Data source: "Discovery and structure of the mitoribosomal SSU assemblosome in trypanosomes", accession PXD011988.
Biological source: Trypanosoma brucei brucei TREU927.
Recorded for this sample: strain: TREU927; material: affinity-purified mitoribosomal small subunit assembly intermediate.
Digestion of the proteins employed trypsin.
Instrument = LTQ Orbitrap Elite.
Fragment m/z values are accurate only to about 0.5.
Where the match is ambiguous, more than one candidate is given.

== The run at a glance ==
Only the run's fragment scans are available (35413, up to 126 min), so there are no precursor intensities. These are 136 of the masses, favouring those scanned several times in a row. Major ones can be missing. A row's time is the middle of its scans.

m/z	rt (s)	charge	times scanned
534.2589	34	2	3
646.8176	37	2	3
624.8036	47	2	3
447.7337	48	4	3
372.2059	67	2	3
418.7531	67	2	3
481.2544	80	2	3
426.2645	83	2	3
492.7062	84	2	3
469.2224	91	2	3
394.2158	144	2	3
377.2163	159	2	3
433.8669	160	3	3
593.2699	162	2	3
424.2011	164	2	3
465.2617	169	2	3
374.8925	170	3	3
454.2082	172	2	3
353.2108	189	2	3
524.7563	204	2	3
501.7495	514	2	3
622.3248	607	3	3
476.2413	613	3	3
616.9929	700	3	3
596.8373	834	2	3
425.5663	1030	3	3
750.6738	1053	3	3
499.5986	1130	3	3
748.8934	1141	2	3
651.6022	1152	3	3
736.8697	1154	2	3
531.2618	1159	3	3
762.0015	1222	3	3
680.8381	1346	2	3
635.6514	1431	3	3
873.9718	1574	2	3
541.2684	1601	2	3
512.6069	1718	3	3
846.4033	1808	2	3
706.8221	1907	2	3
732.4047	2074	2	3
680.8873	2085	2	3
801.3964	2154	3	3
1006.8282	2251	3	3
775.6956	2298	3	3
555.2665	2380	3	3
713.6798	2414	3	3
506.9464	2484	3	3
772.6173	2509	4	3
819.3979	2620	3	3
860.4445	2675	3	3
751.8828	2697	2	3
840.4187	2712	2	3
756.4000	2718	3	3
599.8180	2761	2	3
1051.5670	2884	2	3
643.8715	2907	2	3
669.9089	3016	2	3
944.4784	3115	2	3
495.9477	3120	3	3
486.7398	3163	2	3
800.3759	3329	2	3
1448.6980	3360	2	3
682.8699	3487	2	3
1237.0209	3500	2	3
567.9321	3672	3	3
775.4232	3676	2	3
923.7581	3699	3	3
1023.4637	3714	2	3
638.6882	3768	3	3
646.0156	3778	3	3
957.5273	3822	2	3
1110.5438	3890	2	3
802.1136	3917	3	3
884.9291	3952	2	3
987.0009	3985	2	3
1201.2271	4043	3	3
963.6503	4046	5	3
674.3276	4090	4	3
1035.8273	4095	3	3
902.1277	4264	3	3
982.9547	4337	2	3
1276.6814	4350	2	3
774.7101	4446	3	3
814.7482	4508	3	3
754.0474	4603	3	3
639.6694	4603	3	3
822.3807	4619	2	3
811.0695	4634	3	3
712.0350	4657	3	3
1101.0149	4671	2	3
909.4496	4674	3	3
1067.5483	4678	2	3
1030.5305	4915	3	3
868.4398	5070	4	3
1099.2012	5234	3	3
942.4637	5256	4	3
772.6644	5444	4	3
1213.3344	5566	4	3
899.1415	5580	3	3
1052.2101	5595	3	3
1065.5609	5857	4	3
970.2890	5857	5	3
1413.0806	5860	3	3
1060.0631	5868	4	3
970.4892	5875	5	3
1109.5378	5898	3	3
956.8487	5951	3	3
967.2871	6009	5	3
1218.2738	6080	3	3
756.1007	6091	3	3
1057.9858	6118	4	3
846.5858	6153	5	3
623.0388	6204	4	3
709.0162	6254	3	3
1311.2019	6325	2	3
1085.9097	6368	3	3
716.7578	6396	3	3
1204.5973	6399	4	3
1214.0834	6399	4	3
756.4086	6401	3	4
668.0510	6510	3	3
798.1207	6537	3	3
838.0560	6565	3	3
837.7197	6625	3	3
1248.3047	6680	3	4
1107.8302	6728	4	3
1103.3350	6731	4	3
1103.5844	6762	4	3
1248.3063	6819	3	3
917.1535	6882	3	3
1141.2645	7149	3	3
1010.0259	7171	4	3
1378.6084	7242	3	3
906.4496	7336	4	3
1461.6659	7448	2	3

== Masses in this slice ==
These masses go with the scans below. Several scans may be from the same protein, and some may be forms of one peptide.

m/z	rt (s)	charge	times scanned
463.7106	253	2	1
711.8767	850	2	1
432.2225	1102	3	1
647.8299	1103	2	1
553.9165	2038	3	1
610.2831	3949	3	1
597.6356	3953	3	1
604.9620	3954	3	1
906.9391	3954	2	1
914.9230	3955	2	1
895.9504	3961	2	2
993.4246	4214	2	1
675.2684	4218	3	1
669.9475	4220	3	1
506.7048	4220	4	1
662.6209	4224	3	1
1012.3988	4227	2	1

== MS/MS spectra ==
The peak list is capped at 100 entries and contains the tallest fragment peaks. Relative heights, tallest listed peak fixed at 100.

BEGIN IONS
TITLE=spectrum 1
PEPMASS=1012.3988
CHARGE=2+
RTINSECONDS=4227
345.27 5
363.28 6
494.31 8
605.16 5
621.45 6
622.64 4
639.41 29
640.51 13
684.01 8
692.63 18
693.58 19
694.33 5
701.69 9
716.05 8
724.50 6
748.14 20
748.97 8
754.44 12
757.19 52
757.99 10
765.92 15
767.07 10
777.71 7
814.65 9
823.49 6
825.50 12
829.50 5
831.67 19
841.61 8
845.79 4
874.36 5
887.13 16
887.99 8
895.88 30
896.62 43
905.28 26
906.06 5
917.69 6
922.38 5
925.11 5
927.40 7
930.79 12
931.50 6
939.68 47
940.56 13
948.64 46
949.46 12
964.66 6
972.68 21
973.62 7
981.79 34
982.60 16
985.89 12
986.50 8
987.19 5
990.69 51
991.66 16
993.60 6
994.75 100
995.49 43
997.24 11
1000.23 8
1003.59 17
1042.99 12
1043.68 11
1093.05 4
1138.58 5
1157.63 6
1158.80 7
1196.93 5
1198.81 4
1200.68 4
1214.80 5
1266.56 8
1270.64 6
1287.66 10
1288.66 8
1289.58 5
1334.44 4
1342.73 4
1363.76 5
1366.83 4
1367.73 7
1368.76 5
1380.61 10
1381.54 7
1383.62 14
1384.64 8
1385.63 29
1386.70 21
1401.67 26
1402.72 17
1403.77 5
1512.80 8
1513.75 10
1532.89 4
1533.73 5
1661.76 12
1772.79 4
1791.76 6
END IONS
Peak identities: y3-H2O+ (345.27), y3+ (363.28), b4+ (494.31), y5-H2O+ (621.45), y5+ (639.41), y5+ 13C (640.51), y6+ (754.44), y12-H2O++ (757.19), y12++ (765.92), y13-H2O++ (814.65), y13++ (823.49), y7+ (825.50), b7+ (905.28), y8+ (972.68), y8+ 13C (973.62), prec-H2O++ (1003.59), y10+ (1266.56), b10+ (1270.64), y11+ (1363.76), b11-H2O+ (1367.73), b11-H2O+ 13C (1368.76), b11+ (1385.63), b11+ 13C (1386.70), y12-H2O+ (1512.80), y12-NH3+ (1513.75), b13+ (1661.76), b14-H2O+ (1772.79), y14-NH3+ (1791.76)
Peptide: TNYDEPFFFADFEESK, carrying a calcium ion in place of two protons (+37.947 Da) at an undetermined site - 90%

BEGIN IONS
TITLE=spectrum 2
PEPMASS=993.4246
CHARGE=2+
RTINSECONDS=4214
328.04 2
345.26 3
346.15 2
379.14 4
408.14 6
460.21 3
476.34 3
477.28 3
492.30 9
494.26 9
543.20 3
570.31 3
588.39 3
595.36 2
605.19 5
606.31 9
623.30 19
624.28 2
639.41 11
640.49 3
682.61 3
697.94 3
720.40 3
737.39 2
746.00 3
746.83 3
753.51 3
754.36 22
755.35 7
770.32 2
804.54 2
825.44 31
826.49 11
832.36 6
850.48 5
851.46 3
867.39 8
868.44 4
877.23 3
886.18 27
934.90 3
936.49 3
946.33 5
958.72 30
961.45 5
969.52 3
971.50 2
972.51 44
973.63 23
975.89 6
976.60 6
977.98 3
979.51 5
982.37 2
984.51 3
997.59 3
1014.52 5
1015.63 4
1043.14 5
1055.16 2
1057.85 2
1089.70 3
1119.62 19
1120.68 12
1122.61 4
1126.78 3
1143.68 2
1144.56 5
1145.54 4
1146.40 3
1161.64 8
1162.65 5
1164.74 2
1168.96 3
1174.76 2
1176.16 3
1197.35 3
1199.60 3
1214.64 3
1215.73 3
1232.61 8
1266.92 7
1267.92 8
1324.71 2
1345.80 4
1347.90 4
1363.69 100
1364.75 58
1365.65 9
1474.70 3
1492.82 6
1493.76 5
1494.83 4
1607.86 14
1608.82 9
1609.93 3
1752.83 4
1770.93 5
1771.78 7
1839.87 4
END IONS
Compared with scan 1, the neutral mass is about 37.95 Da lighter. Recurring here: scan 1's b4+, y5+, y6+, y7+, y8+ and y11+. Shifted by that mass: that scan's b7+ to 867.39, b10+ to 1232.61.
Peak identities: y3-H2O+ (345.26), b3+ (379.14), b4-H2O+ (476.34), y4+ (492.30), b4+ (494.26), a5+ (595.36), b5-NH3+ (606.31), b5+ (623.30), b5+ 13C (624.28), y5+ (639.41), y5+ 13C (640.49), b6+ (720.40), y6-NH3+ (737.39), y6+ (754.36), y6+ 13C (755.35), y7+ (825.44), y7+ 13C (826.49), b7-NH3+ (850.48), b7-NH3+ 13C (851.46), b7+ (867.39), b7+ 13C (868.44), y14++ (886.18), y8+ (972.51), y8+ 13C (973.63), prec-H2O++ (984.51), b8+ (1014.52), y9+ (1119.62), y9+ 13C (1120.68), b9-NH3+ (1144.56), b9-NH3+ 13C (1145.54), b9+ (1161.64), b9+ 13C (1162.65), b10-H2O+ (1214.64), b10+ (1232.61), y11+ (1363.69), y11+ 13C (1364.75), y12-H2O+ (1474.70), y12+ (1492.82), y12+ 13C (1493.76), y13+ (1607.86), y13+ 13C (1608.82), y14+ (1770.93), y14+ 13C (1771.78), b15+ (1839.87)
Peptide: TNYDEPFFFADFEESK - 99%

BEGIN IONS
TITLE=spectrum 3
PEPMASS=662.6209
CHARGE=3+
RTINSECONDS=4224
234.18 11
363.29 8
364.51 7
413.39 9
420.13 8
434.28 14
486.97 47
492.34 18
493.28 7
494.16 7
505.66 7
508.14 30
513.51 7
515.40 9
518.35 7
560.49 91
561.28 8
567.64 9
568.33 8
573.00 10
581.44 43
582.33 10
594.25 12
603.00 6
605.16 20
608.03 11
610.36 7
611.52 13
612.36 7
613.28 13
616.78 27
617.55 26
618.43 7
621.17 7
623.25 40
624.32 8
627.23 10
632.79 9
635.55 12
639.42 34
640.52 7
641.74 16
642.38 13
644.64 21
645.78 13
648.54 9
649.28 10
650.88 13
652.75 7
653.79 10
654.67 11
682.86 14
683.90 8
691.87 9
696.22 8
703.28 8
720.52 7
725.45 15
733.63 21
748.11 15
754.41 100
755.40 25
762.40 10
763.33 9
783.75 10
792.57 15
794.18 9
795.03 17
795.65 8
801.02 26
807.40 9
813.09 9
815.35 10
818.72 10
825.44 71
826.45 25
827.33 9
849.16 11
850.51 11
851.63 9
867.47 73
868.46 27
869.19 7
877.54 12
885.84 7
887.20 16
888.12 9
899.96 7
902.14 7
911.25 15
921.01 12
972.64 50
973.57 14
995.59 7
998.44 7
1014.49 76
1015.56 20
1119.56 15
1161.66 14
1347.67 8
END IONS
The same neutral mass as scan 2, at another charge and at about the same time. Shared peaks include that scan's b9+, y4+, y5+, y6+, y7+, y8+, y9+ and y14++.
Peak identities: y2+ (234.18), y3+ (363.29), y7++ (413.39), y8++ (486.97), y4+ (492.34), y4+ 13C (493.28), b4+ (494.16), y9++ (560.49), b9++ (581.44), b10-H2O++ (608.03), b10++ (616.78), b5+ (623.25), b5+ 13C (624.32), y5+ (639.42), y5+ 13C (640.52), b6-NH3+ (703.28), b6+ (720.52), b12++ (748.11), y6+ (754.41), y6+ 13C (755.40), y7-H2O+ (807.40), y7+ (825.44), y7+ 13C (826.45), b7+ (867.47), b7+ 13C (868.46), y14++ (885.84), y8+ (972.64), y8+ 13C (973.57), b8+ (1014.49), b8+ 13C (1015.56), y9+ (1119.56), b9+ (1161.66), b11+ (1347.67)
Peptide: TNYDEPFFFADFEESK - 99%

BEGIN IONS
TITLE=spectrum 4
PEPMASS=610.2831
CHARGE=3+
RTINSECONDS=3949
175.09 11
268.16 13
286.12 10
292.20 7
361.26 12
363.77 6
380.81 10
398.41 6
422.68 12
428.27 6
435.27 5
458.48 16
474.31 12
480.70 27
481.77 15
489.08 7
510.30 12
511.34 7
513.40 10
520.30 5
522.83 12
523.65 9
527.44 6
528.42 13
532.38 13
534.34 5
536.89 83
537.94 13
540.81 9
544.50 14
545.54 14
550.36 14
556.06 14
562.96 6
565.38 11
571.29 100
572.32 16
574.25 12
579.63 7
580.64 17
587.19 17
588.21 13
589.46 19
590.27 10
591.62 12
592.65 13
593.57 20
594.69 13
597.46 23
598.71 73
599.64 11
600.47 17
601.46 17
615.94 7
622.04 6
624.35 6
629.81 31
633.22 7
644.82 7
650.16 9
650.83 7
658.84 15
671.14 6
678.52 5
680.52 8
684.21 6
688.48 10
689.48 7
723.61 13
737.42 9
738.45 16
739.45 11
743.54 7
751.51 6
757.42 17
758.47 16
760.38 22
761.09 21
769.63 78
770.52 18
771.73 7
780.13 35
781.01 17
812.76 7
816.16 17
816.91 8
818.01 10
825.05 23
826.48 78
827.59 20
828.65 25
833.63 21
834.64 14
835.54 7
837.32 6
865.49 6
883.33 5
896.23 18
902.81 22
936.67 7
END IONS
Peak identities: y1+ (175.09), y2-H2O+ or y5++ (286.12), b2+ (292.20), y3+ (361.26), y4+ (474.31), b9++ (536.89), y9++ (540.81), b4+ (565.38), y5+ (571.29), y5+ 13C (572.32), b10++ (629.81), y6+ (757.42), y13++ (769.63), y14++ (833.63)
Peptide: YQC[Carbamidomethyl]LLAGVEWPLGER + a calcium ion in place of two protons (+37.947 Da) (site open) - 90%

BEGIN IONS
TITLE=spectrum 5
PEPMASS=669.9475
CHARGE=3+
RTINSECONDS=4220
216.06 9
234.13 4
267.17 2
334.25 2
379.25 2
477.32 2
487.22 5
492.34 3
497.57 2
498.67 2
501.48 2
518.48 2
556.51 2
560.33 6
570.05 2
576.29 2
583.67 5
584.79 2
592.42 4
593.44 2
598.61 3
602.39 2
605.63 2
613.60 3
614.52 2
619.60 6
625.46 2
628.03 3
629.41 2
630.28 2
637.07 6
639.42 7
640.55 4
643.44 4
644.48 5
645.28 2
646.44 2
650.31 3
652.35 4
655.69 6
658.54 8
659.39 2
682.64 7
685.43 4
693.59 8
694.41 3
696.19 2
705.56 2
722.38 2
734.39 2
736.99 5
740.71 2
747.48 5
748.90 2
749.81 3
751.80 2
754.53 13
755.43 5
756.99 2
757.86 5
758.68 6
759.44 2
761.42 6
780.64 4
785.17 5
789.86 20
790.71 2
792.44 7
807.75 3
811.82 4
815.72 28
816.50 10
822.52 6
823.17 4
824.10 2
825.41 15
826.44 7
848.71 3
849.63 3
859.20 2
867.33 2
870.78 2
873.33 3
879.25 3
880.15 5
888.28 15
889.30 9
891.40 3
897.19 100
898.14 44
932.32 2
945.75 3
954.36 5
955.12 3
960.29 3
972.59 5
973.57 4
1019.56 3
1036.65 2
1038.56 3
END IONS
Against scan 3, this peptide measures about 21.98 Da heavier. Recurring here: scan 3's y2+, y4+, y5+, y6+, y7+ and y8+. Moved by the same mass, divided by the ion's charge: scan 3's y14++ to 897.19.
Peak identities: b2+ (216.06), y2+ (234.13), b3+ (379.25), y4+ (492.34), y5+ (639.42), y6+ (754.53), y6+ 13C (755.43), y13++ (815.72), y7+ (825.41), y7+ 13C (826.44), b14++ or y14-H2O++ (888.28), y14++ (897.19), y8+ (972.59)
Peptide: TNYDEPFFFADFEESK plus a sodium ion in place of a proton (+21.982 Da), site not determined - 90%

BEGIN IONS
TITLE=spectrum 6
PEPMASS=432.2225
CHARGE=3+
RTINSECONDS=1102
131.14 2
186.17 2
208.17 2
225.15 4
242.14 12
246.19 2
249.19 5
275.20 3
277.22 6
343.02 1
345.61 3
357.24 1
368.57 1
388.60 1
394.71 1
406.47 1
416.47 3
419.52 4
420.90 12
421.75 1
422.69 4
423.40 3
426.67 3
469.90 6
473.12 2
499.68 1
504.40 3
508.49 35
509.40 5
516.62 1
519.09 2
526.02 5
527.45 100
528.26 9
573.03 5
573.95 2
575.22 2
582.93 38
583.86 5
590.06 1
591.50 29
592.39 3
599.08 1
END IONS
Peak identities: b2+ (242.14), y6++ (419.52), y7++ (469.90), y4+ (504.40), y8++ (527.45), y9++ (591.50)
Peptide: LQDTFWSNRK - 99%

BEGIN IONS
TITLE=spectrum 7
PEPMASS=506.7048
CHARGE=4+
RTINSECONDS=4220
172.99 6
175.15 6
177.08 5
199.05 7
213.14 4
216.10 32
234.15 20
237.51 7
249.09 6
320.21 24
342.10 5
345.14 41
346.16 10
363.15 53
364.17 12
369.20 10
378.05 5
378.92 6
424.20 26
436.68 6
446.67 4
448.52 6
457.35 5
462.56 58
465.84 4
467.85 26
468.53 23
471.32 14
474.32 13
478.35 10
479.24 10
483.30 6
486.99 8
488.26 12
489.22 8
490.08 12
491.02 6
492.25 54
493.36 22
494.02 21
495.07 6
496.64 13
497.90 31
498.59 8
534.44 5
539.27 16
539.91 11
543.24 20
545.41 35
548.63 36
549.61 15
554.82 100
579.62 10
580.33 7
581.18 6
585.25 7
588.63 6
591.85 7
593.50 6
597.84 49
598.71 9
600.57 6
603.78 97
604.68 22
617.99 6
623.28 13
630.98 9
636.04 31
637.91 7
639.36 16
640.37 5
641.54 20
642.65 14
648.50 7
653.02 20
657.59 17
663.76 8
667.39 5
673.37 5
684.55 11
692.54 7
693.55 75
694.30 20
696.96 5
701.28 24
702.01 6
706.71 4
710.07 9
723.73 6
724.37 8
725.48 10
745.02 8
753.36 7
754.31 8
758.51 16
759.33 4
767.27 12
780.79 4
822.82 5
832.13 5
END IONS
Peak identities: -
Peptide: unknown

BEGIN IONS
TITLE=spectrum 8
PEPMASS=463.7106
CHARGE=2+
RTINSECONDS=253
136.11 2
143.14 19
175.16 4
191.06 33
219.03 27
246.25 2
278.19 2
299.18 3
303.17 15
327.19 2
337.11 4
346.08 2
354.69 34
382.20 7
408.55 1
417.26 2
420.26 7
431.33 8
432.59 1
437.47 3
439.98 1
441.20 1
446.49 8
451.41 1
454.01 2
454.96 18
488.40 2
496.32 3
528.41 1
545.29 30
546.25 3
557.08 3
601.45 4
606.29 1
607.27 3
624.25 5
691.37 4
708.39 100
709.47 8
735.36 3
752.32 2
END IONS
Peak identities: immonium Y (136.11), y1+ (175.16), a2+ (191.06), b2+ (219.03), y2+ (246.25), y3+ (303.17), y6++ (354.69), b3+ (382.20), y7++ (420.26), y4+ (431.33), prec-H2O++ (454.96), b4+ (496.32), y5+ (545.29), y5+ 13C (546.25), b5-H2O+ (606.29), b5-NH3+ (607.27), b5+ (624.25), y6-NH3+ (691.37), y6+ (708.39), y6+ 13C (709.47), b7-NH3+ (735.36), b7+ (752.32)
Peptide: SMYNQGAR - 99%

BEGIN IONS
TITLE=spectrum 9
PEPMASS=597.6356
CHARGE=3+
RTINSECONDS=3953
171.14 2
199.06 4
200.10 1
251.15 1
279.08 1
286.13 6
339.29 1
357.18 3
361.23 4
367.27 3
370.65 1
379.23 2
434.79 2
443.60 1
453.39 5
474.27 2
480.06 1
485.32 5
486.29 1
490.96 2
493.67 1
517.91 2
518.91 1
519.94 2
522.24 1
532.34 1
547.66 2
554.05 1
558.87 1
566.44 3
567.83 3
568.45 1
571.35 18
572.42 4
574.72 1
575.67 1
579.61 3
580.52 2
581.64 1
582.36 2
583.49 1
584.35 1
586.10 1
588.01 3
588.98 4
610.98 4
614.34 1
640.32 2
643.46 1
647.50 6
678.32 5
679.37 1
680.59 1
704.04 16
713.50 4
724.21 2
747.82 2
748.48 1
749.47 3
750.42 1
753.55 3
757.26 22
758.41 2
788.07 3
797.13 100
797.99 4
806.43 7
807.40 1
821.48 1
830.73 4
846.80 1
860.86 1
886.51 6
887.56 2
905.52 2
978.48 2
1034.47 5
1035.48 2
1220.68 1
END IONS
Compared with scan 4, this peptide measures about 37.94 Da lighter. Recurring here: scan 4's y3+, y4+, y5+ and y6+. Moved by the same mass, divided by the ion's charge: that scan's b10++ to 610.98.
Peak identities: y3+ (361.23), b8++ (453.39), y4+ (474.27), y5+ (571.35), y5+ 13C (572.42), b10++ (610.98), b5+ (678.32), b5+ 13C (679.37), b6+ (749.47), b6+ 13C (750.42), y6+ (757.26), y6+ 13C (758.41), b7+ (806.43), b7+ 13C (807.40), y7+ (886.51), y7+ 13C (887.56), b8+ (905.52), b9+ (1034.47), b9+ 13C (1035.48)
Peptide: YQC[Carbamidomethyl]LLAGVEWPLGER - 99%

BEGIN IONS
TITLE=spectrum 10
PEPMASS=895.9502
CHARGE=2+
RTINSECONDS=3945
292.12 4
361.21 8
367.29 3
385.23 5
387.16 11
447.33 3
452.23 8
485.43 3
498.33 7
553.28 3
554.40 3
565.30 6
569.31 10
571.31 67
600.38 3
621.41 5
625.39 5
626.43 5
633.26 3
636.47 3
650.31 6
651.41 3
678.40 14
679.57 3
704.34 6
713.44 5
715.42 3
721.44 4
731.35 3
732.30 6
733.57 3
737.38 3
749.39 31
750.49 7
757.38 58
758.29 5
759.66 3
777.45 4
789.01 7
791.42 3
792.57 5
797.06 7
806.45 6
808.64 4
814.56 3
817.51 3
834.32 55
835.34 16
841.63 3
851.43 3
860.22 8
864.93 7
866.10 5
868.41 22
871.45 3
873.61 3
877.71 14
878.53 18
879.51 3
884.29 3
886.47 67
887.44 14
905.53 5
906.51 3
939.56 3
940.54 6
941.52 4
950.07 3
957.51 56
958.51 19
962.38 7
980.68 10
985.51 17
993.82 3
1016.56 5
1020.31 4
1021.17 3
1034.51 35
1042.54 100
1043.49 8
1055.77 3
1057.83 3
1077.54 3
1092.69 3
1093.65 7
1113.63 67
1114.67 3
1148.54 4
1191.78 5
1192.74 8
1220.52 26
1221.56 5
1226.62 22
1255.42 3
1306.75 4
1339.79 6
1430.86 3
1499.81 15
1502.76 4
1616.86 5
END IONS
The same neutral mass as scan 9, at another charge and at about the same time. Shared peaks include scan 9's b6+, b7+, b8+, b9+, y3+, y5+, y6+ and y7+.
Peak identities: b2+ (292.12), y3+ (361.21), b3+ (452.23), y5-H2O+ (553.28), b4+ (565.30), y5+ (571.31), a5+ (650.31), b5+ (678.40), b5+ 13C (679.57), a6+ (721.44), b6-H2O+ (731.35), b6-NH3+ (732.30), b6+ (749.39), y6+ (757.38), y6+ 13C (758.29), b7+ (806.45), y7-H2O+ (868.41), y7+ (886.47), b8+ (905.53), b8+ 13C (906.51), y8+ (985.51), b9-H2O+ (1016.56), b9+ (1034.51), y9+ (1042.54), y9+ 13C (1043.49), y10+ (1113.63), y10+ 13C (1114.67), b10+ (1220.52), b10+ 13C (1221.56), y11+ (1226.62), y12+ (1339.79), b12+ (1430.86), y13+ (1499.81), b14+ (1616.86)
Peptide: YQC[Carbamidomethyl]LLAGVEWPLGER - 99%

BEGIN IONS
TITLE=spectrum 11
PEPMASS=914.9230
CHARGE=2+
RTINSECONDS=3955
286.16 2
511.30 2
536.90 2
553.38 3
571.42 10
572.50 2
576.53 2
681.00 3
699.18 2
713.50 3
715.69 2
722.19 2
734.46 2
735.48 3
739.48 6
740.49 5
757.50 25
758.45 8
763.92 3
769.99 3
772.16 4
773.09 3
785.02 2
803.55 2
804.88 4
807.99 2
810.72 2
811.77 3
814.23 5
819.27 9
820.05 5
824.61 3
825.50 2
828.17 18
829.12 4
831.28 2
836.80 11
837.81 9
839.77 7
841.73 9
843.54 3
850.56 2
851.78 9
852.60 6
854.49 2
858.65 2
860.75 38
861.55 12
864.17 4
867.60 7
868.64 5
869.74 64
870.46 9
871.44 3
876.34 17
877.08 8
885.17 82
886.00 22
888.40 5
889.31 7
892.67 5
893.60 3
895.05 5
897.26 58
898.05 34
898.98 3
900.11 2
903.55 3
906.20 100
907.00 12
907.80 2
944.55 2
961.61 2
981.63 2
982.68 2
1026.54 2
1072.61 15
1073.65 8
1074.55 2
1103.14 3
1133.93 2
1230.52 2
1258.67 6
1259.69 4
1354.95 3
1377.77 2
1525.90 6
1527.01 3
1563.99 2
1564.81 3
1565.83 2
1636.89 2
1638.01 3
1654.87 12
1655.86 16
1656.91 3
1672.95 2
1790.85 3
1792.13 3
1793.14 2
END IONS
Peak identities: -
Peptide: no reliable match

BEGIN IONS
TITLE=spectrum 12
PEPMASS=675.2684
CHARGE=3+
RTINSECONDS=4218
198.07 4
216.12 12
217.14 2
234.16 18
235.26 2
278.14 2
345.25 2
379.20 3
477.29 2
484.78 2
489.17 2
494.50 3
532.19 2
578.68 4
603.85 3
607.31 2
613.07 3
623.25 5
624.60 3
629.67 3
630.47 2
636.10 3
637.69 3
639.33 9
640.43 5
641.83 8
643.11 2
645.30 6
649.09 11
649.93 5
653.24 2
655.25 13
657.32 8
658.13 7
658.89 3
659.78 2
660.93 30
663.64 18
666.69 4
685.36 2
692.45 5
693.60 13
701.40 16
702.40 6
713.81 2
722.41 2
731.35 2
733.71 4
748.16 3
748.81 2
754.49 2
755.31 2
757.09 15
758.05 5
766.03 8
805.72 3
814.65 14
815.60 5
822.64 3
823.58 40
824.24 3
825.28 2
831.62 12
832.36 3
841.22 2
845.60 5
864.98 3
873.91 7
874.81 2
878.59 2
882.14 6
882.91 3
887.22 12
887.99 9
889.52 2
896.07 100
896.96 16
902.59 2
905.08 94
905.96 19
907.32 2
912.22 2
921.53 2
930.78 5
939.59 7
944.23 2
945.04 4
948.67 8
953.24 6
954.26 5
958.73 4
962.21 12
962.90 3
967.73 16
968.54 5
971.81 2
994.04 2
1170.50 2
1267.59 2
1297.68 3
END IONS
Same neutral mass as scan 1, at another charge and at about the same time. Recurring here: scan 1's y5+, y12++ and y13++.
Peak identities: b2-H2O+ (198.07), b2+ (216.12), y2+ (234.16), y3-H2O+ (345.25), b3+ (379.20), y5+ (639.33), y5+ 13C (640.43), b11++ (693.60), y12++ (766.03), y13++ (823.58), b13++ (831.62), b7-H2O+ or b14-H2O++ (887.22), b14++ (896.07), y14++ (905.08), y15++ (962.21)
Peptide: TNYDEPFFFADFEESK + a calcium ion in place of two protons (+37.947 Da) (site open) - 90%

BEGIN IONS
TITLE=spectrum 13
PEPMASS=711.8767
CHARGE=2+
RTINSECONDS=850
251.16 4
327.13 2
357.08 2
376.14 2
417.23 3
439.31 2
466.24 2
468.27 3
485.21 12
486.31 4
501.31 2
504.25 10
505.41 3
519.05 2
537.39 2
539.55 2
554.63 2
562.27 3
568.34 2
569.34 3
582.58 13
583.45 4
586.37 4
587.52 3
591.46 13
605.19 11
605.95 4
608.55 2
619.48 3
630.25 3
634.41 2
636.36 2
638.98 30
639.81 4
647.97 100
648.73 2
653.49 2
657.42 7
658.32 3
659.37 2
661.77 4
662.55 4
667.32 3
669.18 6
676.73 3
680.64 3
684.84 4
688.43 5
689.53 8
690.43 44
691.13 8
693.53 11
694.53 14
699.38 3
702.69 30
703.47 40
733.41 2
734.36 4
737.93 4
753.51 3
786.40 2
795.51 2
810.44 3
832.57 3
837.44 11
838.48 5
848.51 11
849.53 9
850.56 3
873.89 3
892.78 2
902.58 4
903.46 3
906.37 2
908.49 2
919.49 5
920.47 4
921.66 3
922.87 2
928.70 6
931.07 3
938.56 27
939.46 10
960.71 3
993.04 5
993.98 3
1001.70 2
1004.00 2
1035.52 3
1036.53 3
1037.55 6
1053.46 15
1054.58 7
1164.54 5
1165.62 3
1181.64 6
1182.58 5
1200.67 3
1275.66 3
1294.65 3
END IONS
Peak identities: y3+ (417.23), b4-NH3+ (468.27), b4+ (485.21), y4+ (504.25), y4+ 13C (505.41), b5-H2O+ (568.34), b5-NH3+ (569.34), b5+ (586.37), y9++ (591.46), b10++ or y10-H2O++ (638.98), y10++ (647.97), y5+ (690.43), prec-H2O++ (702.69), b6+ (733.41), y6+ (837.44), y6+ 13C (838.48), b7+ (919.49), y7+ (938.56), y7+ 13C (939.46), y8-H2O+ (1035.52), y8+ (1053.46), y8+ 13C (1054.58), y9-NH3+ (1164.54), y9-NH3+ 13C (1165.62), y9+ (1181.64), y9+ 13C (1182.58), y10+ (1294.65)
Peptide: KLQDTFWSNRK - 99%

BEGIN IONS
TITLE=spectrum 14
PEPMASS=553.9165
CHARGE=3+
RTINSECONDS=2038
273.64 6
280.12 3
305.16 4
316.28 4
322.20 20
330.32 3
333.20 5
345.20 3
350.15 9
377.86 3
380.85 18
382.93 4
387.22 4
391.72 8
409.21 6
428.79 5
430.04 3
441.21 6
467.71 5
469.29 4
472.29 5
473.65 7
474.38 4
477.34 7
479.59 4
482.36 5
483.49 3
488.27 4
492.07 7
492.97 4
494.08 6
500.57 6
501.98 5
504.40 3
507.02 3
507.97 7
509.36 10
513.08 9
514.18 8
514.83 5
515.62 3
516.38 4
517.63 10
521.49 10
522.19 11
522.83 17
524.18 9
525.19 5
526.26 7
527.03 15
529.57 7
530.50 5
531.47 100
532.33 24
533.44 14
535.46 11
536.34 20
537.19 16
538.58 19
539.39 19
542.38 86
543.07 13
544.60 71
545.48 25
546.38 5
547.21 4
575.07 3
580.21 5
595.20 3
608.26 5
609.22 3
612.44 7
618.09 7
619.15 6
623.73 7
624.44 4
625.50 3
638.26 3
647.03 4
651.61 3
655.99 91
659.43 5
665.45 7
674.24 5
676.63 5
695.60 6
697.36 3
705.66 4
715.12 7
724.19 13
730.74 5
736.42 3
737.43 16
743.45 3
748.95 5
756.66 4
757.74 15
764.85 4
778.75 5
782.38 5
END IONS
Peak identities: y2+ (322.20), b2+ (350.15), y6++ (380.85), y10++ (655.99), y11++ (737.43)
Peptide: WYSNYWTLHSM[Oxidation]R - 99%

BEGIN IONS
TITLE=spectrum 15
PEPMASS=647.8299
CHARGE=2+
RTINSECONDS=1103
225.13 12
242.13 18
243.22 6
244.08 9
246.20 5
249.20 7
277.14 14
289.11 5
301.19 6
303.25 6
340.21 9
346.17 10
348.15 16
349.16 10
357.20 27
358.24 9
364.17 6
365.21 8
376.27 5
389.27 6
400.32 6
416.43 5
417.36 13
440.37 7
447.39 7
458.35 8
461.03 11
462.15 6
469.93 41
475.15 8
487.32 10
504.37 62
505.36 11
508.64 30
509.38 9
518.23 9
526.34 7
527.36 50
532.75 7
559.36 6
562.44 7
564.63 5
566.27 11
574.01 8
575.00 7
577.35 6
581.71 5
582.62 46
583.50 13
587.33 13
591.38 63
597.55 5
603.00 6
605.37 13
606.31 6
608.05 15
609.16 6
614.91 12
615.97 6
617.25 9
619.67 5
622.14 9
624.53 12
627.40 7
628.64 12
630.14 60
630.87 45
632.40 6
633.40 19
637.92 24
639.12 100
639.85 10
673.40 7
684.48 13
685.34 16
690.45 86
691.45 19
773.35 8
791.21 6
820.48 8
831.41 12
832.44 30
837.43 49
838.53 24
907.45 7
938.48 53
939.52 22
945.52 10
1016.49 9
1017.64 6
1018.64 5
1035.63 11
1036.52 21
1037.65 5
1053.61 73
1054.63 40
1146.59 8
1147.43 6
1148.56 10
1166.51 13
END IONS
Same neutral mass as scan 6, in a different charge state and at about the same time. The peaks in common include scan 6's b2+, y4+, y7++, y8++ and y9++.
Peak identities: b2-NH3+ (225.13), b2+ (242.13), y2+ (303.25), b3-NH3+ (340.21), b3+ (357.20), b3+ 13C (358.24), y3-NH3+ (400.32), y3+ (417.36), b4-H2O+ (440.37), b4+ (458.35), y7++ (469.93), y4-NH3+ (487.32), y4+ (504.37), y4+ 13C (505.36), y8++ (527.36), a5+ (577.35), b5-H2O+ (587.33), y9++ (591.38), b5+ (605.37), b5+ 13C (606.31), prec-H2O++ (639.12), y5-NH3+ (673.40), y5+ (690.45), y5+ 13C (691.45), b6-H2O+ (773.35), y6-NH3+ (820.48), y6+ (837.43), y6+ 13C (838.53), y7+ (938.48), y7+ 13C (939.52), y8-NH3+ (1036.52), y8-NH3+ 13C (1037.65), y8+ (1053.61), y8+ 13C (1054.63), b9+ (1148.56)
Peptide: LQDTFWSNRK - 99%

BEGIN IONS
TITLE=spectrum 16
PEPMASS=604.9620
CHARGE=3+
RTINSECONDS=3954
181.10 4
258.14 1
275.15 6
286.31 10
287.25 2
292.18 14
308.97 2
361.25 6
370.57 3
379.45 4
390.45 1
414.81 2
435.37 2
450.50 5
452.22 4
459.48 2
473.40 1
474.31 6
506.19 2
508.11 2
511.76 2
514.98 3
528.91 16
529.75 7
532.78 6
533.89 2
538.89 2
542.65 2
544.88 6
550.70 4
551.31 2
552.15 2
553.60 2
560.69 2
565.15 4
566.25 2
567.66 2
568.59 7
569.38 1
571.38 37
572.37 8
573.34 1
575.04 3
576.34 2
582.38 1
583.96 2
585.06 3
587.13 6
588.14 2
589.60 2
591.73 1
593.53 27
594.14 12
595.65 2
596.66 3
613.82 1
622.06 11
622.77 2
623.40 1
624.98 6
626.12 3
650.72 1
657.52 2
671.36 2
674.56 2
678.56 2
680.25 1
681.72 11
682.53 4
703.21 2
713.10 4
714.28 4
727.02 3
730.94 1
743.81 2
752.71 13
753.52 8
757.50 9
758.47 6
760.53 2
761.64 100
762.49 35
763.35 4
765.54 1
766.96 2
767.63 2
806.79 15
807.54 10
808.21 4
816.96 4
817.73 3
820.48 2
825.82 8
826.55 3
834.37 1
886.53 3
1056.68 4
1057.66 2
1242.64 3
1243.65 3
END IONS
Compared with scan 10, this peptide measures about 21.98 Da heavier. Shared peaks include scan 10's b2+, b3+, y3+, y5+ and y6+. Moved by the same mass: that scan's b9+ to 1056.68, b10+ to 1242.64.
Peak identities: b2-NH3+ (275.15), y5++ (286.31), b2+ (292.18), y3+ (361.25), b3+ (452.22), y4+ (474.31), b9++ (528.91), y9++ (532.78), y5+ (571.38), y5+ 13C (572.37), b10++ (622.06), y11++ (624.98), y12++ (681.72), b12++ (727.02), y13-H2O++ (752.71), y6+ (757.50), y13++ (761.64), b9+ (1056.68), b9+ 13C (1057.66), b10+ (1242.64), b10+ 13C (1243.65)
Peptide: YQC[Carbamidomethyl]LLAGVEWPLGER with a sodium ion in place of a proton (+21.982 Da); the site is not settled - 90%

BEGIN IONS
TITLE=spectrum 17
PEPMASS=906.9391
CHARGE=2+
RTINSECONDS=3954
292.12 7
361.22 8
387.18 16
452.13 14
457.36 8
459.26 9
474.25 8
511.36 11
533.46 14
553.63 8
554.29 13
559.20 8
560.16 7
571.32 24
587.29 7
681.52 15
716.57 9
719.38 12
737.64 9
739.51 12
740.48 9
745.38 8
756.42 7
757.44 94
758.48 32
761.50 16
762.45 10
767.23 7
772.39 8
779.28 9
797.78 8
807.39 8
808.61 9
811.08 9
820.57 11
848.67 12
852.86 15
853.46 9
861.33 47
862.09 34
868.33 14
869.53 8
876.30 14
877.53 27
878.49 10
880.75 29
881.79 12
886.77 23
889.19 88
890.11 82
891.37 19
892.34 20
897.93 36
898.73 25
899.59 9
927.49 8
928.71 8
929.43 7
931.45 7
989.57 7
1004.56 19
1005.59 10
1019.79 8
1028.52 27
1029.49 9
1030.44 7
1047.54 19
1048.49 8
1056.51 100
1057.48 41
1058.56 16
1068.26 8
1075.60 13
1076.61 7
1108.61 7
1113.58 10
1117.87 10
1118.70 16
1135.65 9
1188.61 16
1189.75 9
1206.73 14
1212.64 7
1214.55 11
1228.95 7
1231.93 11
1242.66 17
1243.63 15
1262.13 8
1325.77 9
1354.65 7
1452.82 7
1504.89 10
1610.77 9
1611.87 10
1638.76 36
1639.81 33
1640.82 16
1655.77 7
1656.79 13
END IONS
Peak identities: -
Peptide: no confident match

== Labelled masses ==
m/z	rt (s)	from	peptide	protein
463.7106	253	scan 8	SMYNQGAR	Uncharacterized protein (Q383B7)
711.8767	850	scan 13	KLQDTFWSNRK	Uncharacterized protein (Q383B7)
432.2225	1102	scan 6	LQDTFWSNRK	Uncharacterized protein (Q383B7)
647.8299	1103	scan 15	LQDTFWSNRK	Uncharacterized protein (Q383B7)
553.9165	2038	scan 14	WYSNYWTLHSM[Oxidation]R	Uncharacterized protein (Q383B7)
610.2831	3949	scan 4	YQC[Carbamidomethyl]LLAGVEWPLGER with a calcium ion in place of two protons (+37.947 Da); the site is not settled	Uncharacterized protein (Q383B7)
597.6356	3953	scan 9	YQC[Carbamidomethyl]LLAGVEWPLGER	Uncharacterized protein (Q383B7)
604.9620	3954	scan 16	YQC[Carbamidomethyl]LLAGVEWPLGER with a sodium ion in place of a proton (+21.982 Da); the site is not settled	Uncharacterized protein (Q383B7)
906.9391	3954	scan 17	not assigned	-
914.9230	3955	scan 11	not assigned	-
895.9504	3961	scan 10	YQC[Carbamidomethyl]LLAGVEWPLGER	Uncharacterized protein (Q383B7)
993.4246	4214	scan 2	TNYDEPFFFADFEESK	Uncharacterized protein (Q383B7)
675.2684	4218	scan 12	TNYDEPFFFADFEESK plus a calcium ion in place of two protons (+37.947 Da), site not determined	Uncharacterized protein (Q383B7)
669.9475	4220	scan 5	TNYDEPFFFADFEESK and a sodium ion in place of a proton (+21.982 Da), position not fixed by the fragments	Uncharacterized protein (Q383B7)
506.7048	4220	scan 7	not assigned	-
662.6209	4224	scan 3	TNYDEPFFFADFEESK	Uncharacterized protein (Q383B7)
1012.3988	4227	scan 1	TNYDEPFFFADFEESK plus a calcium ion in place of two protons (+37.947 Da), site not determined	Uncharacterized protein (Q383B7)

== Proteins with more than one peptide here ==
- Scans 1, 2, 3, 4, 5, 6, 8, 9, 10, 12, 13, 14, 15 and 16: 6 peptides of Uncharacterized protein (Tb11.01.3500, Q383B7). These scans cover residues 115-141, 146-161, 198-208 and 216-223 of its 242 residues.